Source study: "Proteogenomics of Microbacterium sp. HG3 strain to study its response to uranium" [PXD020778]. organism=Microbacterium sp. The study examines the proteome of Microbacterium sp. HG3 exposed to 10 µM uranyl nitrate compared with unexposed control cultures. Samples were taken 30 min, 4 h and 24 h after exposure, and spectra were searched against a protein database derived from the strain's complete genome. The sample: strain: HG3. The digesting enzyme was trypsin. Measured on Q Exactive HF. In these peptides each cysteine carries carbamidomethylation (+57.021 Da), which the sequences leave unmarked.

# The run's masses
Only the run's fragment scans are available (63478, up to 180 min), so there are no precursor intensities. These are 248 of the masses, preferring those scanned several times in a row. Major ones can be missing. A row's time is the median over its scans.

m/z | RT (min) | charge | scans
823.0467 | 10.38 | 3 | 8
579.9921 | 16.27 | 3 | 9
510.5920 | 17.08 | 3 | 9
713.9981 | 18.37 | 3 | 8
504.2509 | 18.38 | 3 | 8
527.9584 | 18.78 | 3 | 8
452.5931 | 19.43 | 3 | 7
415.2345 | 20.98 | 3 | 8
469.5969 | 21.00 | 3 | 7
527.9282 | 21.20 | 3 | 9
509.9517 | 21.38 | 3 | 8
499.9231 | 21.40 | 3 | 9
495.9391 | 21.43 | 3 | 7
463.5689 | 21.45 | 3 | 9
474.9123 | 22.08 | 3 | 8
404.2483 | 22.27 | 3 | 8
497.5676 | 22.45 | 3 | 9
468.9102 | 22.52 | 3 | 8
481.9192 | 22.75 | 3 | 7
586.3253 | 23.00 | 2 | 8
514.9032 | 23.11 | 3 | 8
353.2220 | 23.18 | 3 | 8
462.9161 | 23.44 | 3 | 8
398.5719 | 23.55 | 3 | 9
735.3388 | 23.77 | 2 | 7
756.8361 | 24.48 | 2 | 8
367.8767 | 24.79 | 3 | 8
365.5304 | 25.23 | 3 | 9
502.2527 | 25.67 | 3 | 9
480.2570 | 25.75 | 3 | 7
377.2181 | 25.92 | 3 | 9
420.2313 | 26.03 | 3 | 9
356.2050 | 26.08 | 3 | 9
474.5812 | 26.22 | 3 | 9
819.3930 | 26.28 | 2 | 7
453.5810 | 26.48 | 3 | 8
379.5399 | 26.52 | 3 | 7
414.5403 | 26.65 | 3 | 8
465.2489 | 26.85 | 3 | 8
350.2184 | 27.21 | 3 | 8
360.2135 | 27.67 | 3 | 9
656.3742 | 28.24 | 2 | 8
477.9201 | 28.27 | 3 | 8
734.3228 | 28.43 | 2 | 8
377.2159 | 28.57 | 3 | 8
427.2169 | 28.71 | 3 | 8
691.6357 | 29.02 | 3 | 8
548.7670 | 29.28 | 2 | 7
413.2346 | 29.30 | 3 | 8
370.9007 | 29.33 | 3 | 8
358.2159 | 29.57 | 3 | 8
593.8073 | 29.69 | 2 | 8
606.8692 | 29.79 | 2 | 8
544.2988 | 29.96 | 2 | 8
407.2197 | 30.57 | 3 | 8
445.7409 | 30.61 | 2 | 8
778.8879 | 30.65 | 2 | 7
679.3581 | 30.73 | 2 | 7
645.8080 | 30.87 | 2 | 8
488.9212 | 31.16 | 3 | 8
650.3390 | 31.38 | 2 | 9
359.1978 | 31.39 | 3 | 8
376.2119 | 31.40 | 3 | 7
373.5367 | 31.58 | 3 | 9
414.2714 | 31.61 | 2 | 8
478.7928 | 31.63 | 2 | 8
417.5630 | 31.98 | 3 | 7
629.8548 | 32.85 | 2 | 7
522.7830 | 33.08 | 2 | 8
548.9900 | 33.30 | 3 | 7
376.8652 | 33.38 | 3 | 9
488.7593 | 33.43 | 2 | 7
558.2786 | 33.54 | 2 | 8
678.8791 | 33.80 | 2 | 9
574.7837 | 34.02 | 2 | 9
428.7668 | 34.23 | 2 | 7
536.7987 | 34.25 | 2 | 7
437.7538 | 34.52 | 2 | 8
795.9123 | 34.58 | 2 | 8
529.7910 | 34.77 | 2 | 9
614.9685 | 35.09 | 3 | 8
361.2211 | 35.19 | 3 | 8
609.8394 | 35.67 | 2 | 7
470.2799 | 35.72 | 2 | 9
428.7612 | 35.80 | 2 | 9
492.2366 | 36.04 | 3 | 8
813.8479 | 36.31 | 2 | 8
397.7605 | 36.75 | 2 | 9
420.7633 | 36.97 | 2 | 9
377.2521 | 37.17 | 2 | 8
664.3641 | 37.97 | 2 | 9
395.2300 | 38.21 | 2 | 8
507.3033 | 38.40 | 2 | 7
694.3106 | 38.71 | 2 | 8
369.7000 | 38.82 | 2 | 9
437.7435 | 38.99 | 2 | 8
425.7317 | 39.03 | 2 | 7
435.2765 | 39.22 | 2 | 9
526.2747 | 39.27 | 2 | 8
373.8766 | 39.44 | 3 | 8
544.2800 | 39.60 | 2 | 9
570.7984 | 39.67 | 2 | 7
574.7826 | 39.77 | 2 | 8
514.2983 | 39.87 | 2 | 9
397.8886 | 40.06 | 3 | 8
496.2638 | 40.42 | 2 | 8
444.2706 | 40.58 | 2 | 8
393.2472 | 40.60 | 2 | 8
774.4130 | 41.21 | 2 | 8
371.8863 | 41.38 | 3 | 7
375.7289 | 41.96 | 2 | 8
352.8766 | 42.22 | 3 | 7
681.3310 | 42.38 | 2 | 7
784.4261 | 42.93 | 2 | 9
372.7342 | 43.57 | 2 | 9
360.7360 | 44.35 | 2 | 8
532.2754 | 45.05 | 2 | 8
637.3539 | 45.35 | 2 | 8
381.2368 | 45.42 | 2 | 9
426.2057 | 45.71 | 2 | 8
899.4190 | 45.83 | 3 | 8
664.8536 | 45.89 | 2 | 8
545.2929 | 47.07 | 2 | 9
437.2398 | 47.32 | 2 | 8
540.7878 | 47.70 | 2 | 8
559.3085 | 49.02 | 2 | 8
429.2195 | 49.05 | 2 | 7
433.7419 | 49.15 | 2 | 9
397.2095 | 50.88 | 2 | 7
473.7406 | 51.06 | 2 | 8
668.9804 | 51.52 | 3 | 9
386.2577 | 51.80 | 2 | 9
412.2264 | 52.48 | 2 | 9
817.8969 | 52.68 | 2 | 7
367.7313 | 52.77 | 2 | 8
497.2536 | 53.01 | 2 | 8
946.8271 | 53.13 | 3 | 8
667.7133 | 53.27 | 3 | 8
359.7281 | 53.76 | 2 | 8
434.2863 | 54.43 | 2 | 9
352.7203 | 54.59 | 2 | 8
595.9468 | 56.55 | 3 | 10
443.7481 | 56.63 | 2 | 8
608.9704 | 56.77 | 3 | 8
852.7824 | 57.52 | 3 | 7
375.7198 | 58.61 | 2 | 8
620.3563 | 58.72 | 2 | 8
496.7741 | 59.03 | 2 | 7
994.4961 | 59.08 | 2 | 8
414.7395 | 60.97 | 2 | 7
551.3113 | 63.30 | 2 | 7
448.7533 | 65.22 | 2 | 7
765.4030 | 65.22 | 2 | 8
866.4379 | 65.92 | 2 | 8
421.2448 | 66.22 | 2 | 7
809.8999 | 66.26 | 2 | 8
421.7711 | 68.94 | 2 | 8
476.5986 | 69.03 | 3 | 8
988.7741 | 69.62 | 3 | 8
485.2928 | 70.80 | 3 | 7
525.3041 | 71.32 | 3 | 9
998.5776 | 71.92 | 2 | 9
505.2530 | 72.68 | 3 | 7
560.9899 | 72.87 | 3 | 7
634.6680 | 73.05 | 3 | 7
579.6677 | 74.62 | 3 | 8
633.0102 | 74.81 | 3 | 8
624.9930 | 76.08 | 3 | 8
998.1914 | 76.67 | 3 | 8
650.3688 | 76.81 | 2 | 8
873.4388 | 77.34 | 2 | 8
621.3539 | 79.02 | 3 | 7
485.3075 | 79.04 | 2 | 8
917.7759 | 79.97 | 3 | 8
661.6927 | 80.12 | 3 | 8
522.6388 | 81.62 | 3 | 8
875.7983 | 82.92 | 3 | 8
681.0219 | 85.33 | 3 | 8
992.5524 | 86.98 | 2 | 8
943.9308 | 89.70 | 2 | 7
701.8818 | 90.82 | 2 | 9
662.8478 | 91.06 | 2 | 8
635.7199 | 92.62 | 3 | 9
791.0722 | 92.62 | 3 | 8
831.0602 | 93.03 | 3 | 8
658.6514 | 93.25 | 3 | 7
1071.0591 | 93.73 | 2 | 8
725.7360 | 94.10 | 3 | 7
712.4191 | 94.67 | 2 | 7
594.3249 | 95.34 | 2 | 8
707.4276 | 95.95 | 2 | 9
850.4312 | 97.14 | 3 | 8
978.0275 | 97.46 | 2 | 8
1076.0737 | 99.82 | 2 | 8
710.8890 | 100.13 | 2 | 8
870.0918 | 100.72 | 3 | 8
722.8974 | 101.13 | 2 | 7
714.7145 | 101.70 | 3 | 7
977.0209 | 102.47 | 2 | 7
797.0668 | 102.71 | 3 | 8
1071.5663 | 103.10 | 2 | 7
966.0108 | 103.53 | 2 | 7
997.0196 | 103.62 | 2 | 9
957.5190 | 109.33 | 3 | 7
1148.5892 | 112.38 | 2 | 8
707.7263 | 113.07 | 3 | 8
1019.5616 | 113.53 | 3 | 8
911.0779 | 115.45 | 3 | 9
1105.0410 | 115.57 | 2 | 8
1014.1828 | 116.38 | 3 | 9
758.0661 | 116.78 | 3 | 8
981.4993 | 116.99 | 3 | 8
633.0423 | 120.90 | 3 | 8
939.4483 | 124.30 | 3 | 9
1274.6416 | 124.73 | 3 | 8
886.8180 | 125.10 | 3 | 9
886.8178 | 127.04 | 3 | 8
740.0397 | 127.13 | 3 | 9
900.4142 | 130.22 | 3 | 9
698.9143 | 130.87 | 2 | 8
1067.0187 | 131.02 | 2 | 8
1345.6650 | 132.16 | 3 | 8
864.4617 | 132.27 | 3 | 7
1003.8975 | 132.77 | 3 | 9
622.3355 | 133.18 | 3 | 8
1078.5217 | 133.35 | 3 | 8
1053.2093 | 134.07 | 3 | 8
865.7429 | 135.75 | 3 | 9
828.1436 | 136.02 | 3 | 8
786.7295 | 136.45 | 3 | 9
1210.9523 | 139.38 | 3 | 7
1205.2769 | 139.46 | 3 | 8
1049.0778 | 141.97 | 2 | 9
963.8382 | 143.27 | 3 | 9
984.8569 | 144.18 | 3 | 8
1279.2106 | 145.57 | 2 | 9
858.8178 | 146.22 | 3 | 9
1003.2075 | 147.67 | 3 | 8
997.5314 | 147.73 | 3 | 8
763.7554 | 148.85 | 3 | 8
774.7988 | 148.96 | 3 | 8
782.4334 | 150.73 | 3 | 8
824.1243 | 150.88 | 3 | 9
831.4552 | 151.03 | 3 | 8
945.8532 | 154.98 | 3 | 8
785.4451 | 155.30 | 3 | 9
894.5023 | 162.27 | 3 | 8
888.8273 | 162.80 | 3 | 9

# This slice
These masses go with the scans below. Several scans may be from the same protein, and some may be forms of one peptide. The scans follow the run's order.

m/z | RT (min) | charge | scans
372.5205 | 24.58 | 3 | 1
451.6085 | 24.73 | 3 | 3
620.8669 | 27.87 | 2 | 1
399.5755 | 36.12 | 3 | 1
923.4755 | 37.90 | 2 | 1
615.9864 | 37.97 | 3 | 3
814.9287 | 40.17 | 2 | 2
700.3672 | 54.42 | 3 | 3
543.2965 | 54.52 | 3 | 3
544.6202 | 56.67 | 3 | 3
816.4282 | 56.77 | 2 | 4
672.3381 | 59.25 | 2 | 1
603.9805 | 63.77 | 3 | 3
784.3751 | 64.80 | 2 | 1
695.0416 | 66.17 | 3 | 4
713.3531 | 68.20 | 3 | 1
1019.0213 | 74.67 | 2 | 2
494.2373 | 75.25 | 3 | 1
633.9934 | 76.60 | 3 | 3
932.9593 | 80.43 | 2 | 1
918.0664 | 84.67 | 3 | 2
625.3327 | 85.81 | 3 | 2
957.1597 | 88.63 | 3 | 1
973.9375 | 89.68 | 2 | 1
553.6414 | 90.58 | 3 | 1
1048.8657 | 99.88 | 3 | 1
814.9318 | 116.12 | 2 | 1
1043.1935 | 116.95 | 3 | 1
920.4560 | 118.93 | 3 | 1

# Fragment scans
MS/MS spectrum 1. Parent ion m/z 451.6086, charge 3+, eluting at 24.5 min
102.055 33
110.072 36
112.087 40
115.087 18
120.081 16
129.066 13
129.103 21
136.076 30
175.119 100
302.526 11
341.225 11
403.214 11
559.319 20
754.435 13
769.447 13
Peptide: RALSRPLAALER
Estimated confidence: 0.90
Source protein: indole-3-glycerol-phosphate synthase (trpC1, A0A4Y4B577, Microbacterium maritypicum)
Interpreted peaks: immonium E (102.055), immonium R-NH3 (112.087), y1 (175.119), b3 (341.225), y5 (559.319), y7 (769.447)

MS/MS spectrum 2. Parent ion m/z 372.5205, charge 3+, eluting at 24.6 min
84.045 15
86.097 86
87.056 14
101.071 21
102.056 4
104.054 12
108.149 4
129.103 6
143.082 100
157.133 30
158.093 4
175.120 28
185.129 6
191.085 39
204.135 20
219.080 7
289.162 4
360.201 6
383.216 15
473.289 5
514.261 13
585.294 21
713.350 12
Peptide: SMALQAMAHR
Estimated confidence: 0.99
Source protein: Helix-turn-helix domain-containing protein (NMQ05_12465, A0ACD4B2Q4, Microbacterium maritypicum)
Interpreted peaks: immonium Q-NH3 (84.045), immonium L/I (86.097), immonium Q (101.071), immonium M (104.054), AL-CO internal (157.133), y1-NH3 (158.093), y1 (175.120), AL internal (185.129), a2 (191.085), b2 (219.080), y3 (383.216), y4 (514.261), y5 (585.294), y6 (713.350)

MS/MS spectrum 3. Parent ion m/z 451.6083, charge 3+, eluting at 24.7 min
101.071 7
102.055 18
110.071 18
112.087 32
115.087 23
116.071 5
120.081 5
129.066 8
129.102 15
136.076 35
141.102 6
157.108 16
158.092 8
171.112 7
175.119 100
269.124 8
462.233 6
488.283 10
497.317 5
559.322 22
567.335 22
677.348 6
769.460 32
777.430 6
The same precursor as scan 1 and at about the same time. Recurring here: that scan's y1, y5 and y7.
Peptide: RALSRPLAALER
Estimated confidence: 0.90
Source protein: indole-3-glycerol-phosphate synthase (trpC1, A0A4Y4B577, Microbacterium maritypicum)
Interpreted peaks: immonium E (102.055), immonium R-NH3 (112.087), y1-H2O (157.108), y1-NH3 (158.092), y1 (175.119), y4 (488.283), y5 (559.322), b5-NH3 (567.335), y7 (769.460)

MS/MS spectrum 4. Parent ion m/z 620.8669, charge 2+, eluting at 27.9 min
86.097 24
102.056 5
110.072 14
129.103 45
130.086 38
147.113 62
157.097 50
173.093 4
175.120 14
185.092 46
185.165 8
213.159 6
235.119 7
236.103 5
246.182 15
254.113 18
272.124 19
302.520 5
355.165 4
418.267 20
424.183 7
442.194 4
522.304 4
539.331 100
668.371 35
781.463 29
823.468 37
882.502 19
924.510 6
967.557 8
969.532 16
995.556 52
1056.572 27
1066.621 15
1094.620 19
Peptide: LVERIPDTAVK
Estimated confidence: 0.99
Source protein: indole-3-glycerol-phosphate synthase (trpC1, A0A4Y4B577, Microbacterium maritypicum)
Interpreted peaks: immonium L/I (86.097), immonium E (102.056), y1-H2O (129.103), y1-NH3 (130.086), y1 (147.113), a2 (185.165), b2 (213.159), y2 (246.182), y4 (418.267), b7 (823.468), y8-NH3 (882.502), b8 (924.510), a9 (967.557), b9 (995.556), a10 (1066.621), b10 (1094.620)
Looks chimeric with: SPSSTIEPPVAR, charge 2, m/z 620.83; its peaks: y1 (175.120), b2 (185.092), b3 (272.124), y5 (539.331), y6 (668.371), y7 (781.463), y9 (969.532), y10 (1056.572)

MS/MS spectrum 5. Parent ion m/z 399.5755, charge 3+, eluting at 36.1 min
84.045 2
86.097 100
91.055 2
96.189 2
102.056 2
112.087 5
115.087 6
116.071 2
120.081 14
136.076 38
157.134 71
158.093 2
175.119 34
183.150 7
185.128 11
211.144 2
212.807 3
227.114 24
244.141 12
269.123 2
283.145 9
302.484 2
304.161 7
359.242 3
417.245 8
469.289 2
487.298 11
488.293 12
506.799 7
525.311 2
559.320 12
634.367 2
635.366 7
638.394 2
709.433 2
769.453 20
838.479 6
Compared with scan 3, the neutral mass is about 156.10 Da lighter. Recurring here: scan 3's y1, y5 and y7.
Peptide: ALSRPLAALER
Estimated confidence: 0.99
Source protein: indole-3-glycerol-phosphate synthase (trpC1, A0A4Y4B577, Microbacterium maritypicum)
Interpreted peaks: immonium E-H2O (84.045), immonium L/I (86.097), immonium E (102.056), immonium R-NH3 (112.087), a2 (157.134), y1-NH3 (158.093), y1 (175.119), PL-CO internal (183.150), b2 (185.128), PL internal (211.144), SR internal (244.141), y2 (304.161), y3 (417.245), y9²⁺ (506.799), b5 (525.311), y5 (559.320), b6 (638.394), b7 (709.433), y7 (769.453)

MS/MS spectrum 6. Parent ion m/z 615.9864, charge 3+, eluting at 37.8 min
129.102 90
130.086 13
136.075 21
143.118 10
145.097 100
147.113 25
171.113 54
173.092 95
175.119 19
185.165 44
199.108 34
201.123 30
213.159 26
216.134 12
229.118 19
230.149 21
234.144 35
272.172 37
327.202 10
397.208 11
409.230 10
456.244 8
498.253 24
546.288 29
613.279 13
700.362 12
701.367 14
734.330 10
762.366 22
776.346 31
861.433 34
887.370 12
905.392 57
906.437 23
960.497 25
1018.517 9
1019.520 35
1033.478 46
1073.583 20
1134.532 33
Peptide: TAVEGSDILVVTDHHPR
Estimated confidence: 0.99
Source protein: UDP-N-acetylmuramoyl-L-alanyl-D-glutamate--2, 6-diaminopimelate ligase (NMQ05_10660, A0ACD4B1X1, Microbacterium maritypicum)
Interpreted peaks: a2 (145.097), b2 (173.092), y1 (175.119), y2 (272.172), y3 (409.230), y4 (546.288), y6 (762.366), y7 (861.433), y8 (960.497), y9 (1073.583)

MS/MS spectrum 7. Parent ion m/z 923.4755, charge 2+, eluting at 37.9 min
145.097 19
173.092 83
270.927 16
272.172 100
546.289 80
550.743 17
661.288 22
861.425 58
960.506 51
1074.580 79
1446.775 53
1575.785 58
Same neutral mass as scan 6, at another charge and at about the same time. Shared peaks include scan 6's b2, y2, y4 and y8.
Peptide: TAVEGSDILVVTDHHPR
Estimated confidence: 0.90
Source protein: UDP-N-acetylmuramoyl-L-alanyl-D-glutamate--2, 6-diaminopimelate ligase (NMQ05_10660, A0ACD4B1X1, Microbacterium maritypicum)
Interpreted peaks: a2 (145.097), b2 (173.092), y2 (272.172), y4 (546.289), y8 (960.506)

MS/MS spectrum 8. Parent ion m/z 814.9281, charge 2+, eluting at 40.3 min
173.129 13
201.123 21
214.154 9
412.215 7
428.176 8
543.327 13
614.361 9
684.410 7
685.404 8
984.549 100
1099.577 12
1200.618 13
Peptide: DLLADEVTSAAPTIGR
Estimated confidence: 0.60
Source protein: Shedu protein SduA C-terminal domain-containing protein (MTE01_16820, A0A4Y3QLH4, Microbacterium testaceum), if the peptide is right
Interpreted peaks: a2 (201.123), y5 (543.327), y6 (614.361), y7 (685.404)

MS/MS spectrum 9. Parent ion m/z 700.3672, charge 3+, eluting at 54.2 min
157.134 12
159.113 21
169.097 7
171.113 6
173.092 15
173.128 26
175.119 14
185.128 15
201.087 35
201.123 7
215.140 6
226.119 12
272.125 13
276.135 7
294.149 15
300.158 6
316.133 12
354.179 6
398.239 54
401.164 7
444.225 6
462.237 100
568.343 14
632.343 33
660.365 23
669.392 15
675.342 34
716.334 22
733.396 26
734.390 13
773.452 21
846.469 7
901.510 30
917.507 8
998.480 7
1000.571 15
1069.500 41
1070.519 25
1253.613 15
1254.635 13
Peptide: SVAYHGTPQGALAITGIPAM(+15.99)K
Estimated confidence: 0.90
Interpreted peaks: AL-CO internal (157.134), a2 (159.113), b2-H2O (169.097), VA internal (171.113), AL internal (185.128), IT internal (215.140), PQ internal (226.119), y2-H2O (276.135), y2 (294.149), PAM(+15.99) internal (316.133), PQGA internal (354.179), y4-CH4SO (398.239), y4-H2O (444.225), y4 (462.237), y6-CH4SO (568.343), y6 (632.343), y7-CH4SO (669.392), b14-NH3²⁺ (675.342), b7 (716.334), y7 (733.396), b15²⁺ (734.390), y8 (846.469), y9 (917.507), b10 (998.480), b11 (1069.500), b13 (1253.613)

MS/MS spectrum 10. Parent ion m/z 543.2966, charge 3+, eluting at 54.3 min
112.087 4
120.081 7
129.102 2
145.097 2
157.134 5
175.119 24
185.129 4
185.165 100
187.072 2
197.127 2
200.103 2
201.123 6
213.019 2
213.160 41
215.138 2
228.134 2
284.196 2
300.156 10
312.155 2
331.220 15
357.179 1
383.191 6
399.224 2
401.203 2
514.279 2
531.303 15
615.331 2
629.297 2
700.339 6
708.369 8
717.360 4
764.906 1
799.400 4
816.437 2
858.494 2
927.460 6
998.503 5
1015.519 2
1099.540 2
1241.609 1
Peptide: VLADLTAGAVADAERR
Estimated confidence: 0.99
Source protein: indole-3-glycerol-phosphate synthase (trpC1, A0A4Y4B577, Microbacterium maritypicum)
Interpreted peaks: immonium R-NH3 (112.087), LA-CO internal (157.134), y1 (175.119), LA internal (185.129), a2 (185.165), AD internal (187.072), LT-H2O internal (197.127), AGA internal (200.103), b2 (213.160), LT internal (215.138), GAV internal (228.134), b3 (284.196), LAD internal (300.156), y2 (331.220), AVAD internal (357.179), b4 (399.224), ADLT internal (401.203), y4-NH3 (514.279), y4 (531.303), y12²⁺ (615.331), y5-NH3 (629.297), y6-NH3 (700.339), y14²⁺ (708.369), y6 (717.360), y15²⁺ (764.906), y7-NH3 (799.400), y7 (816.437), y9-NH3 (927.460), y10-NH3 (998.503), y10 (1015.519), y11-NH3 (1099.540)

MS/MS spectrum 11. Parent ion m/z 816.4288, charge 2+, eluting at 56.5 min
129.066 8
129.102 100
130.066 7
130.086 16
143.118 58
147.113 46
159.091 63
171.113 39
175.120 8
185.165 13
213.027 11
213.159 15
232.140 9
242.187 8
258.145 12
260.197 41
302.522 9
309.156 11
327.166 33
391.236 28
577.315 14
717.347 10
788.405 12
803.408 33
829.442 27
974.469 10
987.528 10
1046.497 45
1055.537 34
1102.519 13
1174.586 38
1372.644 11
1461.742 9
Peptide: GISSLKNEPEWMLK
Estimated confidence: 0.99
Interpreted peaks: y1-H2O (129.102), y1-NH3 (130.086), a2 (143.118), y1 (147.113), immonium W (159.091), b2 (171.113), y2-H2O (242.187), b3 (258.145), y2 (260.197), b4-H2O (327.166), y3 (391.236), y4 (577.315), y6 (803.408), b8 (829.442), y8 (1046.497), b10 (1055.537), y9 (1174.586), b12 (1372.644), y12 (1461.742)

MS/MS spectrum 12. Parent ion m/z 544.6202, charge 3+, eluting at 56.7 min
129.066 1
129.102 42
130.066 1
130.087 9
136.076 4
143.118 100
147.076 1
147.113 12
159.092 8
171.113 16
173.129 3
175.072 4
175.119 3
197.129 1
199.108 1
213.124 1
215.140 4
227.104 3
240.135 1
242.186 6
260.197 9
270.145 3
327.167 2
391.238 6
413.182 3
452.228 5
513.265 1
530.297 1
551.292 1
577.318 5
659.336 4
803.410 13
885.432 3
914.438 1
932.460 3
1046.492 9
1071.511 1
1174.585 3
Same neutral mass as scan 11, at another charge and at about the same time. Shared peaks include that scan's b2, y1, y2, y3, y4, y6, y8 and y9.
Peptide: GISSLKNEPEWMLK
Estimated confidence: 0.99
Interpreted peaks: y1-H2O (129.102), y1-NH3 (130.087), a2 (143.118), SS-CO internal (147.076), y1 (147.113), immonium W (159.092), b2 (171.113), SS internal (175.072), EP-CO internal (199.108), EP internal (227.104), b3-H2O (240.135), y2-H2O (242.186), y2 (260.197), b4-H2O (327.167), y3 (391.238), PEW internal (413.182), y4 (577.318), y6 (803.410), y7-H2O (914.438), y7 (932.460), y8 (1046.492), y9 (1174.585)

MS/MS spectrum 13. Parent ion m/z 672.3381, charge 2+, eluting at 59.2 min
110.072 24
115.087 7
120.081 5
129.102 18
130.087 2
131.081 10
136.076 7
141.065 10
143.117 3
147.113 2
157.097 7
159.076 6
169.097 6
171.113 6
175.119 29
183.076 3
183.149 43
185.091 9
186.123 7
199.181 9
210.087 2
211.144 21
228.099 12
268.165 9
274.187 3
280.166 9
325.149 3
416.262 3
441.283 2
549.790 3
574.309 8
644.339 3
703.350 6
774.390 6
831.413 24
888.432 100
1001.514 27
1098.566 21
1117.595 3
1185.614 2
Peptide: GTSPLGGAENWVR
Estimated confidence: 0.99
Interpreted peaks: a2 (131.081), b2-H2O (141.065), LG-CO internal (143.117), SP-CO internal (157.097), b2 (159.076), LG internal (171.113), y1 (175.119), PL-CO internal (183.149), SP internal (185.091), PL internal (211.144), b3-H2O (228.099), PLG internal (268.165), y2 (274.187), b4-H2O (325.149), y10²⁺ (549.790), y4 (574.309), y5 (703.350), y6 (774.390), y7 (831.413), y8 (888.432), y9 (1001.514), y10 (1098.566)

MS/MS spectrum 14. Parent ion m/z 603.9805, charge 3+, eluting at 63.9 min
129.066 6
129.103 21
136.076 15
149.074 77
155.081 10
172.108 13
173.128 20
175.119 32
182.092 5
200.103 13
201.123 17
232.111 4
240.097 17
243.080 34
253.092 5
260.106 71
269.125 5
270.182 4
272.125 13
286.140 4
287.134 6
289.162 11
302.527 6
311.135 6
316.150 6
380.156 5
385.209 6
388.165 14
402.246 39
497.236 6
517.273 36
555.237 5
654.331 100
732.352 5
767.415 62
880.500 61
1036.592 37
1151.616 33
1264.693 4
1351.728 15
Peptide: MQQASLDGVLIHDINR
Estimated confidence: 0.99
Interpreted peaks: QA-CO internal (172.108), SL-CO internal (173.128), y1 (175.119), QA internal (200.103), SL internal (201.123), a2 (232.111), b2-NH3 (243.080), HD internal (253.092), b2 (260.106), QAS-H2O internal (269.125), GVL internal (270.182), DGV internal (272.125), LDG internal (286.140), QAS internal (287.134), y2 (289.162), SLD internal (316.150), LDGV internal (385.209), b3 (388.165), y3 (402.246), y4 (517.273), y5 (654.331), y6 (767.415), y7 (880.500), y9 (1036.592), y10 (1151.616), y11 (1264.693), y12 (1351.728)

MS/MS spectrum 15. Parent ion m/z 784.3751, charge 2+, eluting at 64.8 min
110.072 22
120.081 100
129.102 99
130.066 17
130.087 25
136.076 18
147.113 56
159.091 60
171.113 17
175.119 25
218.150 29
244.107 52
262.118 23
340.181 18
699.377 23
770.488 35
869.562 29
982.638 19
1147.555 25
Peptide: no reliable match

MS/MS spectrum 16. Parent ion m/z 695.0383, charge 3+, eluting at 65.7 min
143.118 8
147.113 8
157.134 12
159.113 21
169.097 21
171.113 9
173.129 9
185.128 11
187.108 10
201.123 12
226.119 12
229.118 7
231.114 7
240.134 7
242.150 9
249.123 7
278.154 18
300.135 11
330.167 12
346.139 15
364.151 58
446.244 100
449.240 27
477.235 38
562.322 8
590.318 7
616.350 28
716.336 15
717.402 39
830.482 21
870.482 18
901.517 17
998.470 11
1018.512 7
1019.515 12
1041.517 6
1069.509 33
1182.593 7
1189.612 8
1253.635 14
Against scan 9, this peptide measures about 15.99 Da lighter. The peaks in common include scan 9's b7, b10, b11 and b13. Shifted by that mass: scan 9's y2 to 278.154, y4 to 446.244, y6 to 616.350, y7 to 717.402, y8 to 830.482.
Peptide: SVAYHGTPQGALAITGIPAMK
Estimated confidence: 0.99
Interpreted peaks: VA-CO internal (143.118), y1 (147.113), AL-CO internal (157.134), a2 (159.113), b2-H2O (169.097), VA internal (171.113), AL internal (185.128), b2 (187.108), PQ internal (226.119), b3-H2O (240.134), GAL internal (242.150), y2 (278.154), PAM internal (300.135), y4 (446.244), y6 (616.350), b7 (716.336), y7 (717.402), y8 (830.482), y9 (901.517), b10 (998.470), a11 (1041.517), b11 (1069.509), b12 (1182.593), b13 (1253.635)

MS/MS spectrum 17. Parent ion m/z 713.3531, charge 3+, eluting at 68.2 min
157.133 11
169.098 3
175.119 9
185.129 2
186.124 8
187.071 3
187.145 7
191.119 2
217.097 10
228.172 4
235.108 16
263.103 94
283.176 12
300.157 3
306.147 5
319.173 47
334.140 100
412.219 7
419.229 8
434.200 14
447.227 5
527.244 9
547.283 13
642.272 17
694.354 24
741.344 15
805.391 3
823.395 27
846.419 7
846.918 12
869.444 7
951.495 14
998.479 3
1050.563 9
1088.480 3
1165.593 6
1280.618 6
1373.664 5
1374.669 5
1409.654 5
Peptide: FDALPGKEDDVKEFLDSGR
Estimated confidence: 0.99
Interpreted peaks: AL-CO internal (157.133), y1 (175.119), AL internal (185.129), GK internal (186.124), DA internal (187.071), VK internal (228.172), a2 (235.108), b2 (263.103), PGK internal (283.176), DAL internal (300.157), a3 (306.147), y3 (319.173), b3 (334.140), PGKE internal (412.219), a4 (419.229), y4 (434.200), b4 (447.227), PGKED internal (527.244), y5 (547.283), PGKEDD internal (642.272), y6 (694.354), y7-H2O (805.391), y7 (823.395), y15²⁺ (846.419), y15²⁺ M+1 (846.918), y8 (951.495), y9 (1050.563), b10 (1088.480), y10 (1165.593), y11 (1280.618), y12 (1409.654)

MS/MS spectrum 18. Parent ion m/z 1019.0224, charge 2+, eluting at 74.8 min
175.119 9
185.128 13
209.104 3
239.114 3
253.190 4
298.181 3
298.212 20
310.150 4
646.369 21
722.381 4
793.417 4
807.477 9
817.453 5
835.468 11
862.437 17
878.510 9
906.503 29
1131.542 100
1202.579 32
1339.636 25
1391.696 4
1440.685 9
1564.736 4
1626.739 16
Peptide: LALLGETHAPGDTDLAWTR
Estimated confidence: 0.99
Interpreted peaks: y1 (175.119), b2 (185.128), HA internal (209.104), TH internal (239.114), b3 (298.212), THA internal (310.150), y5 (646.369), a8 (807.477), b8-H2O (817.453), b8 (835.468), y7 (862.437), a9 (878.510), b9 (906.503), y10 (1131.542), y11 (1202.579), y12 (1339.636), y13 (1440.685), y15 (1626.739)

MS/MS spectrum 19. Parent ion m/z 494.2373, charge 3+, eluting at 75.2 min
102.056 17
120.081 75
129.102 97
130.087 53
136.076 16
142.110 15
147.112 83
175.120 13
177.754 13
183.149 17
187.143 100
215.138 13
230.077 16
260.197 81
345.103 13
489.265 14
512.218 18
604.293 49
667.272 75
Peptide: none found

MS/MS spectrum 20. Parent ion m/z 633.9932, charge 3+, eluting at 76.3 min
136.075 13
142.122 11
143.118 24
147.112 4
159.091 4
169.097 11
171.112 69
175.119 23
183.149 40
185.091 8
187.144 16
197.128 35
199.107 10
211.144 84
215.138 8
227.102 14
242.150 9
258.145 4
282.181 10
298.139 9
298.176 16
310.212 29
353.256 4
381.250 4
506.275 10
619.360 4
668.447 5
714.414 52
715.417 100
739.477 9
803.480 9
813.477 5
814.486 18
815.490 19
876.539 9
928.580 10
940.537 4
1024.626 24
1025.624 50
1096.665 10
Peptide: LTTPEASEMHALLALM(+15.99)R
Estimated confidence: 0.90
Source protein: UDP-N-acetylmuramoyl-L-alanyl-D-glutamate--2, 6-diaminopimelate ligase (NMQ05_10660, A0ACD4B1X1, Microbacterium maritypicum)
Interpreted peaks: y1 (175.119), a2 (187.144), b2-H2O (197.128), b2 (215.138), PEA internal (298.139), b3-H2O (298.176), y4 (506.275), y5 (619.360), y6-CH4SO (668.447), y6-NH3 (715.417), y7-CH4SO (739.477), y7 (803.480), y8-CH4SO (876.539), y8 (940.537)

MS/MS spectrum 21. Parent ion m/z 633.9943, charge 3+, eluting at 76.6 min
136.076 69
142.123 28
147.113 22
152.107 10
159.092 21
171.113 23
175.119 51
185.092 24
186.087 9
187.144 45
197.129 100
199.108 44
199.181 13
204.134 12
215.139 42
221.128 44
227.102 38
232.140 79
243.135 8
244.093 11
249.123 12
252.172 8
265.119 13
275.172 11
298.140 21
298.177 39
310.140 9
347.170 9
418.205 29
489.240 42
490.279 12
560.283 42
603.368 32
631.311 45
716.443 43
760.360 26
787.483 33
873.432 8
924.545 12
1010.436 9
Peptide: LTTPEASEM(+15.99)HALLALMR
Estimated confidence: 0.90
Source protein: UDP-N-acetylmuramoyl-L-alanyl-D-glutamate--2, 6-diaminopimelate ligase (NMQ05_10660, A0ACD4B1X1, Microbacterium maritypicum)
Interpreted peaks: y1 (175.119), a2 (187.144), b2-H2O (197.129), b2 (215.139), PEA internal (298.140), b3-H2O (298.177), y4 (490.279), y5 (603.368), y6 (716.443), y7 (787.483), y8 (924.545)

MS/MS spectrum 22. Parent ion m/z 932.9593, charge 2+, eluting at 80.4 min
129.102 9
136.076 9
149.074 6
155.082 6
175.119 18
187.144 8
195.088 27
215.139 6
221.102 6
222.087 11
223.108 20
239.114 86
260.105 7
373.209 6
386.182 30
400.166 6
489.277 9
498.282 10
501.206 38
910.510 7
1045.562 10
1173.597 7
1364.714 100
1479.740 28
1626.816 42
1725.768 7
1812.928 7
Peptide: THFDPEDLAELVHSVR
Estimated confidence: 0.90
Source protein: ParB/RepB/Spo0J family partition protein (PWF71_17575, A0AAJ5VB99, Microbacterium maritypicum) (or a close relative)
Interpreted peaks: y1 (175.119), b2-H2O (221.102), b2 (239.114), b3 (386.182), y4 (498.282), b4 (501.206), y8 (910.510), y12 (1364.714), y13 (1479.740), y14 (1626.816)

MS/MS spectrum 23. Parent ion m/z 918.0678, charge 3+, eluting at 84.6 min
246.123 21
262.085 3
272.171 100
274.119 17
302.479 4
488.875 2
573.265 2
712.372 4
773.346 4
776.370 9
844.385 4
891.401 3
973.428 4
Peptide: SWSDYGSLTHQSLDAMEAAEDADPR
Estimated confidence: 0.90
Interpreted peaks: a2 (246.123), y2 (272.171), b2 (274.119), y5 (573.265), y7 (773.346), y8 (844.385), y9 (973.428)

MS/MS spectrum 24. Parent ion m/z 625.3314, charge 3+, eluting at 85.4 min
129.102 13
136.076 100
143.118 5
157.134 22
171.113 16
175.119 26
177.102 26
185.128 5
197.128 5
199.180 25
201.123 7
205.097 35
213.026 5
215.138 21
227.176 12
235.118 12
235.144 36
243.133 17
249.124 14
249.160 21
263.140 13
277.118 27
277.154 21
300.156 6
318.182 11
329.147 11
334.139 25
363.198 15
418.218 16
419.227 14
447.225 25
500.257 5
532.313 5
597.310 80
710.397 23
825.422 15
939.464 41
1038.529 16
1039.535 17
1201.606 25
Peptide: LGFELIYVNDLPHSTR
Estimated confidence: 0.99
Source protein: Helix-turn-helix domain-containing protein (NMQ05_12465, A0ACD4B2Q4, Microbacterium maritypicum)
Interpreted peaks: immonium Y (136.076), a2 (143.118), b2 (171.113), y1 (175.119), GF-CO internal (177.102), LI-CO internal (199.180), GF internal (205.097), EL-CO internal (215.138), LI internal (227.176), PH internal (235.118), YV-CO internal (235.144), EL internal (243.133), FE-CO internal (249.124), IY-CO internal (249.160), YV internal (263.140), FE internal (277.118), IY internal (277.154), b3 (318.182), VND internal (329.147), GFE internal (334.139), y3 (363.198), a4 (419.227), b4 (447.225), y4 (500.257), y5 (597.310), y6 (710.397), y7 (825.422), y8 (939.464), y9 (1038.529), y9 M+1 (1039.535), y10 (1201.606)

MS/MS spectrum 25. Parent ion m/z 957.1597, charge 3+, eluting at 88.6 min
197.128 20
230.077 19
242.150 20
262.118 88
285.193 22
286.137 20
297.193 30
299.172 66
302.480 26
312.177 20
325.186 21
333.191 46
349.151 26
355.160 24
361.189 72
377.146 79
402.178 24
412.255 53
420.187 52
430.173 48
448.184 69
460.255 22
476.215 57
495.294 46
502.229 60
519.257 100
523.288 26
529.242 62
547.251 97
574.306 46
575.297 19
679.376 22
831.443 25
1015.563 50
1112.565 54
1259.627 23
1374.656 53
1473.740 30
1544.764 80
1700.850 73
Peptide: ADGGFVVPTGPGLGVAVDEDAIKEYVRH picked at isotope +1
Estimated confidence: 0.90
Interpreted peaks: VP internal (197.128), DGG internal (230.077), GGF internal (262.118), AVD internal (286.137), y2 (312.177), GPGL internal (325.186), DGGF internal (377.146), a5 (420.187), b5-H2O (430.173), b5 (448.184), a6 (519.257), PTGPGL internal (523.288), b6-H2O (529.242), b6 (547.251), y4 (574.306), y6 (831.443), y8 (1015.563), y10 (1259.627), y11 (1374.656), y12 (1473.740), y13 (1544.764), y15 (1700.850)

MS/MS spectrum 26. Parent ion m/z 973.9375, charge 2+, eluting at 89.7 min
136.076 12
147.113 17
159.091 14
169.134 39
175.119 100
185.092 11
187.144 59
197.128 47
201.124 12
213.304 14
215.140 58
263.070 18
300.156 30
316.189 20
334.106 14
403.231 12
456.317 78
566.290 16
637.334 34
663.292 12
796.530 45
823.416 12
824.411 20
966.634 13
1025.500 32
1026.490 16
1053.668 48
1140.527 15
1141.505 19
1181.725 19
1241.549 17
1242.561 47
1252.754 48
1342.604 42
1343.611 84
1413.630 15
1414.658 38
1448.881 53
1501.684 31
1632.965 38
Peptide: LADM(+15.99)SATTDAMWAYIDR
Estimated confidence: 0.99
Interpreted peaks: immonium Y (136.076), immonium W (159.091), y1 (175.119), b3 (300.156), ADM(+15.99) internal (334.106), y3 (403.231), y4 (566.290), y5 (637.334), y11-NH3²⁺ (663.292), y6 (823.416), y8 (1025.500), y9 (1140.527), y10 (1241.549), y11 (1342.604), y12 (1413.630)
Looks chimeric with: TLTPSPVAQSAVGLGLPVIK, charge 2, m/z 974.58; its peaks: y1 (147.113), b2 (215.140), b3 (316.189), y4 (456.317), y8 (796.530), y10 (966.634), y11 (1053.668), y12 (1181.725), y15 (1448.881), y17 (1632.965)

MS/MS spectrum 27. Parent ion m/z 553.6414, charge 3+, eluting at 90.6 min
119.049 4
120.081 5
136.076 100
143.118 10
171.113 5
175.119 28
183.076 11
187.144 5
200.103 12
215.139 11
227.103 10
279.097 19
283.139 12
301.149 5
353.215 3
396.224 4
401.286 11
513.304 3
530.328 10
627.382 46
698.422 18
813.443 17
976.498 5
Peptide: AQTLVGLYDAPEILR
Estimated confidence: 0.99
Source protein: Isocitrate lyase/phosphoenolpyruvate mutase family protein (PWF71_09870, A0AAJ5SH37, Microbacterium maritypicum)
Interpreted peaks: immonium Y (136.076), GL-CO internal (143.118), GL internal (171.113), y1 (175.119), b2-NH3 (183.076), TL-CO internal (187.144), b2 (200.103), TL internal (215.139), PE internal (227.103), YD internal (279.097), b3-H2O (283.139), b3 (301.149), b4-H2O (396.224), y3 (401.286), b5 (513.304), y4 (530.328), y5 (627.382), y6 (698.422), y7 (813.443), y8 (976.498)

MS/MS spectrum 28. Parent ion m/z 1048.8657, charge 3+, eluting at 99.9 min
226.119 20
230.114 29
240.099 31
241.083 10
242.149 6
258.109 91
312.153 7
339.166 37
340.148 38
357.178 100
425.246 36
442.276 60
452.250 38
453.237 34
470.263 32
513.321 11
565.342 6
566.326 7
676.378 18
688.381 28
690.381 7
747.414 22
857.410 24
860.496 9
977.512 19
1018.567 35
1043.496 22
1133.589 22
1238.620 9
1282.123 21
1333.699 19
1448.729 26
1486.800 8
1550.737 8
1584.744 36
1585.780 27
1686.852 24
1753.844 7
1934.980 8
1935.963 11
Peptide: QEVILSGPGESLTFTHDTVDSALAYAPGIR
Estimated confidence: 0.99
Interpreted peaks: APG internal (226.119), a2 (230.114), b2-H2O (240.099), b2-NH3 (241.083), b2 (258.109), b3-H2O (339.166), b3-NH3 (340.148), b3 (357.178), y4-NH3 (425.246), y4 (442.276), b4-H2O (452.250), b4-NH3 (453.237), b4 (470.263), y5 (513.321), b5-H2O (565.342), b5-NH3 (566.326), y6 (676.378), y7 (747.414), y8 (860.496), y10 (1018.567), y11 (1133.589), y13 (1333.699), y14 (1448.729), y15 (1585.780), y16 (1686.852), y18 (1934.980)

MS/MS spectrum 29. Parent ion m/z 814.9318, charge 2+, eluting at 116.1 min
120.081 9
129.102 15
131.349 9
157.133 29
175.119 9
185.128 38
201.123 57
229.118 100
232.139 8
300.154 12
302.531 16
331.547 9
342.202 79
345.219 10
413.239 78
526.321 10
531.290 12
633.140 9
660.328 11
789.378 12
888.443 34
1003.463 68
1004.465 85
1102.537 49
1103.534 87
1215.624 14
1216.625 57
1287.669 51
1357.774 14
Peptide: DLLALVDVEEGELGR picked at isotope +1
Estimated confidence: 0.90
Interpreted peaks: LA-CO internal (157.133), y1 (175.119), LA internal (185.128), a2 (201.123), b2 (229.118), y2 (232.139), GEL internal (300.154), b3 (342.202), y3 (345.219), b4 (413.239), b5 (526.321), y5 (531.290), y6 (660.328), y7 (789.378), y8 (888.443), y9 (1003.463), y9 M+1 (1004.465), y10 (1102.537), y10 M+1 (1103.534), y11 (1215.624), y11 M+1 (1216.625)

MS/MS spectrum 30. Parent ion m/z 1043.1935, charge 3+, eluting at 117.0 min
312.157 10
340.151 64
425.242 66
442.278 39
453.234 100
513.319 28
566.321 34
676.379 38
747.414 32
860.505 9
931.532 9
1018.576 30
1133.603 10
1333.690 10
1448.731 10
Relative to scan 28, the neutral mass is about 17.02 Da lighter. Recurring here: that scan's y5, y6, y7, y8, y10, y11, y13 and y14.
Peptide: (-17.03)-QEVILSGPGESLTFTHDTVDSALAYAPGIR
Estimated confidence: 0.90
Interpreted peaks: a3 (312.157), b3 (340.151), a4 (425.242), y4 (442.278), b4 (453.234), y5 (513.319), b5 (566.321), y6 (676.379), y7 (747.414), y8 (860.505), y9 (931.532), y10 (1018.576), y11 (1133.603), y13 (1333.690), y14 (1448.731)

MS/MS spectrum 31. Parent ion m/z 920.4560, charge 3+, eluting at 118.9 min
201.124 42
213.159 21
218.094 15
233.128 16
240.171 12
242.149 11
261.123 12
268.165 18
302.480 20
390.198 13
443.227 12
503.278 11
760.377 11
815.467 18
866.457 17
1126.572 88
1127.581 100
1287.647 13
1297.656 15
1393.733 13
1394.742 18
Peptide: unknown

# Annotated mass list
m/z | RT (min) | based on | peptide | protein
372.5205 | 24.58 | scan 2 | SMALQAMAHR | Helix-turn-helix domain-containing protein (A0ACD4B2Q4)
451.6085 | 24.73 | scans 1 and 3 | RALSRPLAALER | trpC1
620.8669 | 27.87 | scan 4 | LVERIPDTAVK | trpC1
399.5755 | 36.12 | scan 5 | ALSRPLAALER | trpC1
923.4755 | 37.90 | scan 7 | TAVEGSDILVVTDHHPR | UDP-N-acetylmuramoyl-L-alanyl-D-glutamate--2, 6-diaminopimelate ligase (A0ACD4B1X1)
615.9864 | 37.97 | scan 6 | TAVEGSDILVVTDHHPR | UDP-N-acetylmuramoyl-L-alanyl-D-glutamate--2, 6-diaminopimelate ligase (A0ACD4B1X1)
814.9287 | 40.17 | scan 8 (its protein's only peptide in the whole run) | DLLADEVTSAAPTIGR (uncertain) | Shedu protein SduA C-terminal domain-containing protein (A0A4Y3QLH4), if the peptide is right (rests on one peptide)
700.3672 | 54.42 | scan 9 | SVAYHGTPQGALAITGIPAM(+15.99)K | -
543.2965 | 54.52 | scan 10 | VLADLTAGAVADAERR | trpC1
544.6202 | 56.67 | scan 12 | GISSLKNEPEWMLK | -
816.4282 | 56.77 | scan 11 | GISSLKNEPEWMLK | -
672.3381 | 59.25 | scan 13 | GTSPLGGAENWVR | -
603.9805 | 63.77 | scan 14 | MQQASLDGVLIHDINR | -
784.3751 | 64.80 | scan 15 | unassigned | -
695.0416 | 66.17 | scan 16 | SVAYHGTPQGALAITGIPAMK | -
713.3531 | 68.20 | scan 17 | FDALPGKEDDVKEFLDSGR | -
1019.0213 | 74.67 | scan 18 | LALLGETHAPGDTDLAWTR | -
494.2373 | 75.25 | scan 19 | unassigned | -
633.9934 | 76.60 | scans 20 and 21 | LTTPEASEM(+15.99)HALLALMR | UDP-N-acetylmuramoyl-L-alanyl-D-glutamate--2, 6-diaminopimelate ligase (A0ACD4B1X1)
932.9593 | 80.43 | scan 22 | THFDPEDLAELVHSVR | ParB/RepB/Spo0J family partition protein (A0AAJ5VB99) (or a close relative)
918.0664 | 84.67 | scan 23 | SWSDYGSLTHQSLDAMEAAEDADPR | -
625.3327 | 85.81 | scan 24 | LGFELIYVNDLPHSTR | Helix-turn-helix domain-containing protein (A0ACD4B2Q4)
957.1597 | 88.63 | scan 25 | ADGGFVVPTGPGLGVAVDEDAIKEYVRH picked at isotope +1 | -
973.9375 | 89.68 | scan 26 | LADM(+15.99)SATTDAMWAYIDR | -
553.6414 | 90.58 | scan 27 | AQTLVGLYDAPEILR | Isocitrate lyase/phosphoenolpyruvate mutase family protein (A0AAJ5SH37)
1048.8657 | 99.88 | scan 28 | QEVILSGPGESLTFTHDTVDSALAYAPGIR | -
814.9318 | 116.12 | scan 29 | DLLALVDVEEGELGR picked at isotope +1 | -
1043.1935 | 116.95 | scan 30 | (-17.03)-QEVILSGPGESLTFTHDTVDSALAYAPGIR | -
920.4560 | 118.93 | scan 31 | unassigned | -

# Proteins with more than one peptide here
- Scans 1, 3, 4, 5 and 10: 4 peptides of indole-3-glycerol-phosphate synthase (trpC1, A0A4Y4B577, Microbacterium maritypicum). These scans cover residues 2-28 and 203-213 of its 257 residues.
- Scans 2 and 24: 2 peptides of Helix-turn-helix domain-containing protein (NMQ05_12465, A0ACD4B2Q4, Microbacterium maritypicum). These scans cover residues 188-203 and 228-237 of its 480 residues.
- Scans 6, 7, 20 and 21: 2 peptides of UDP-N-acetylmuramoyl-L-alanyl-D-glutamate--2, 6-diaminopimelate ligase (NMQ05_10660, A0ACD4B1X1, Microbacterium maritypicum). These scans cover residues 176-192 and 427-443 of its 540 residues.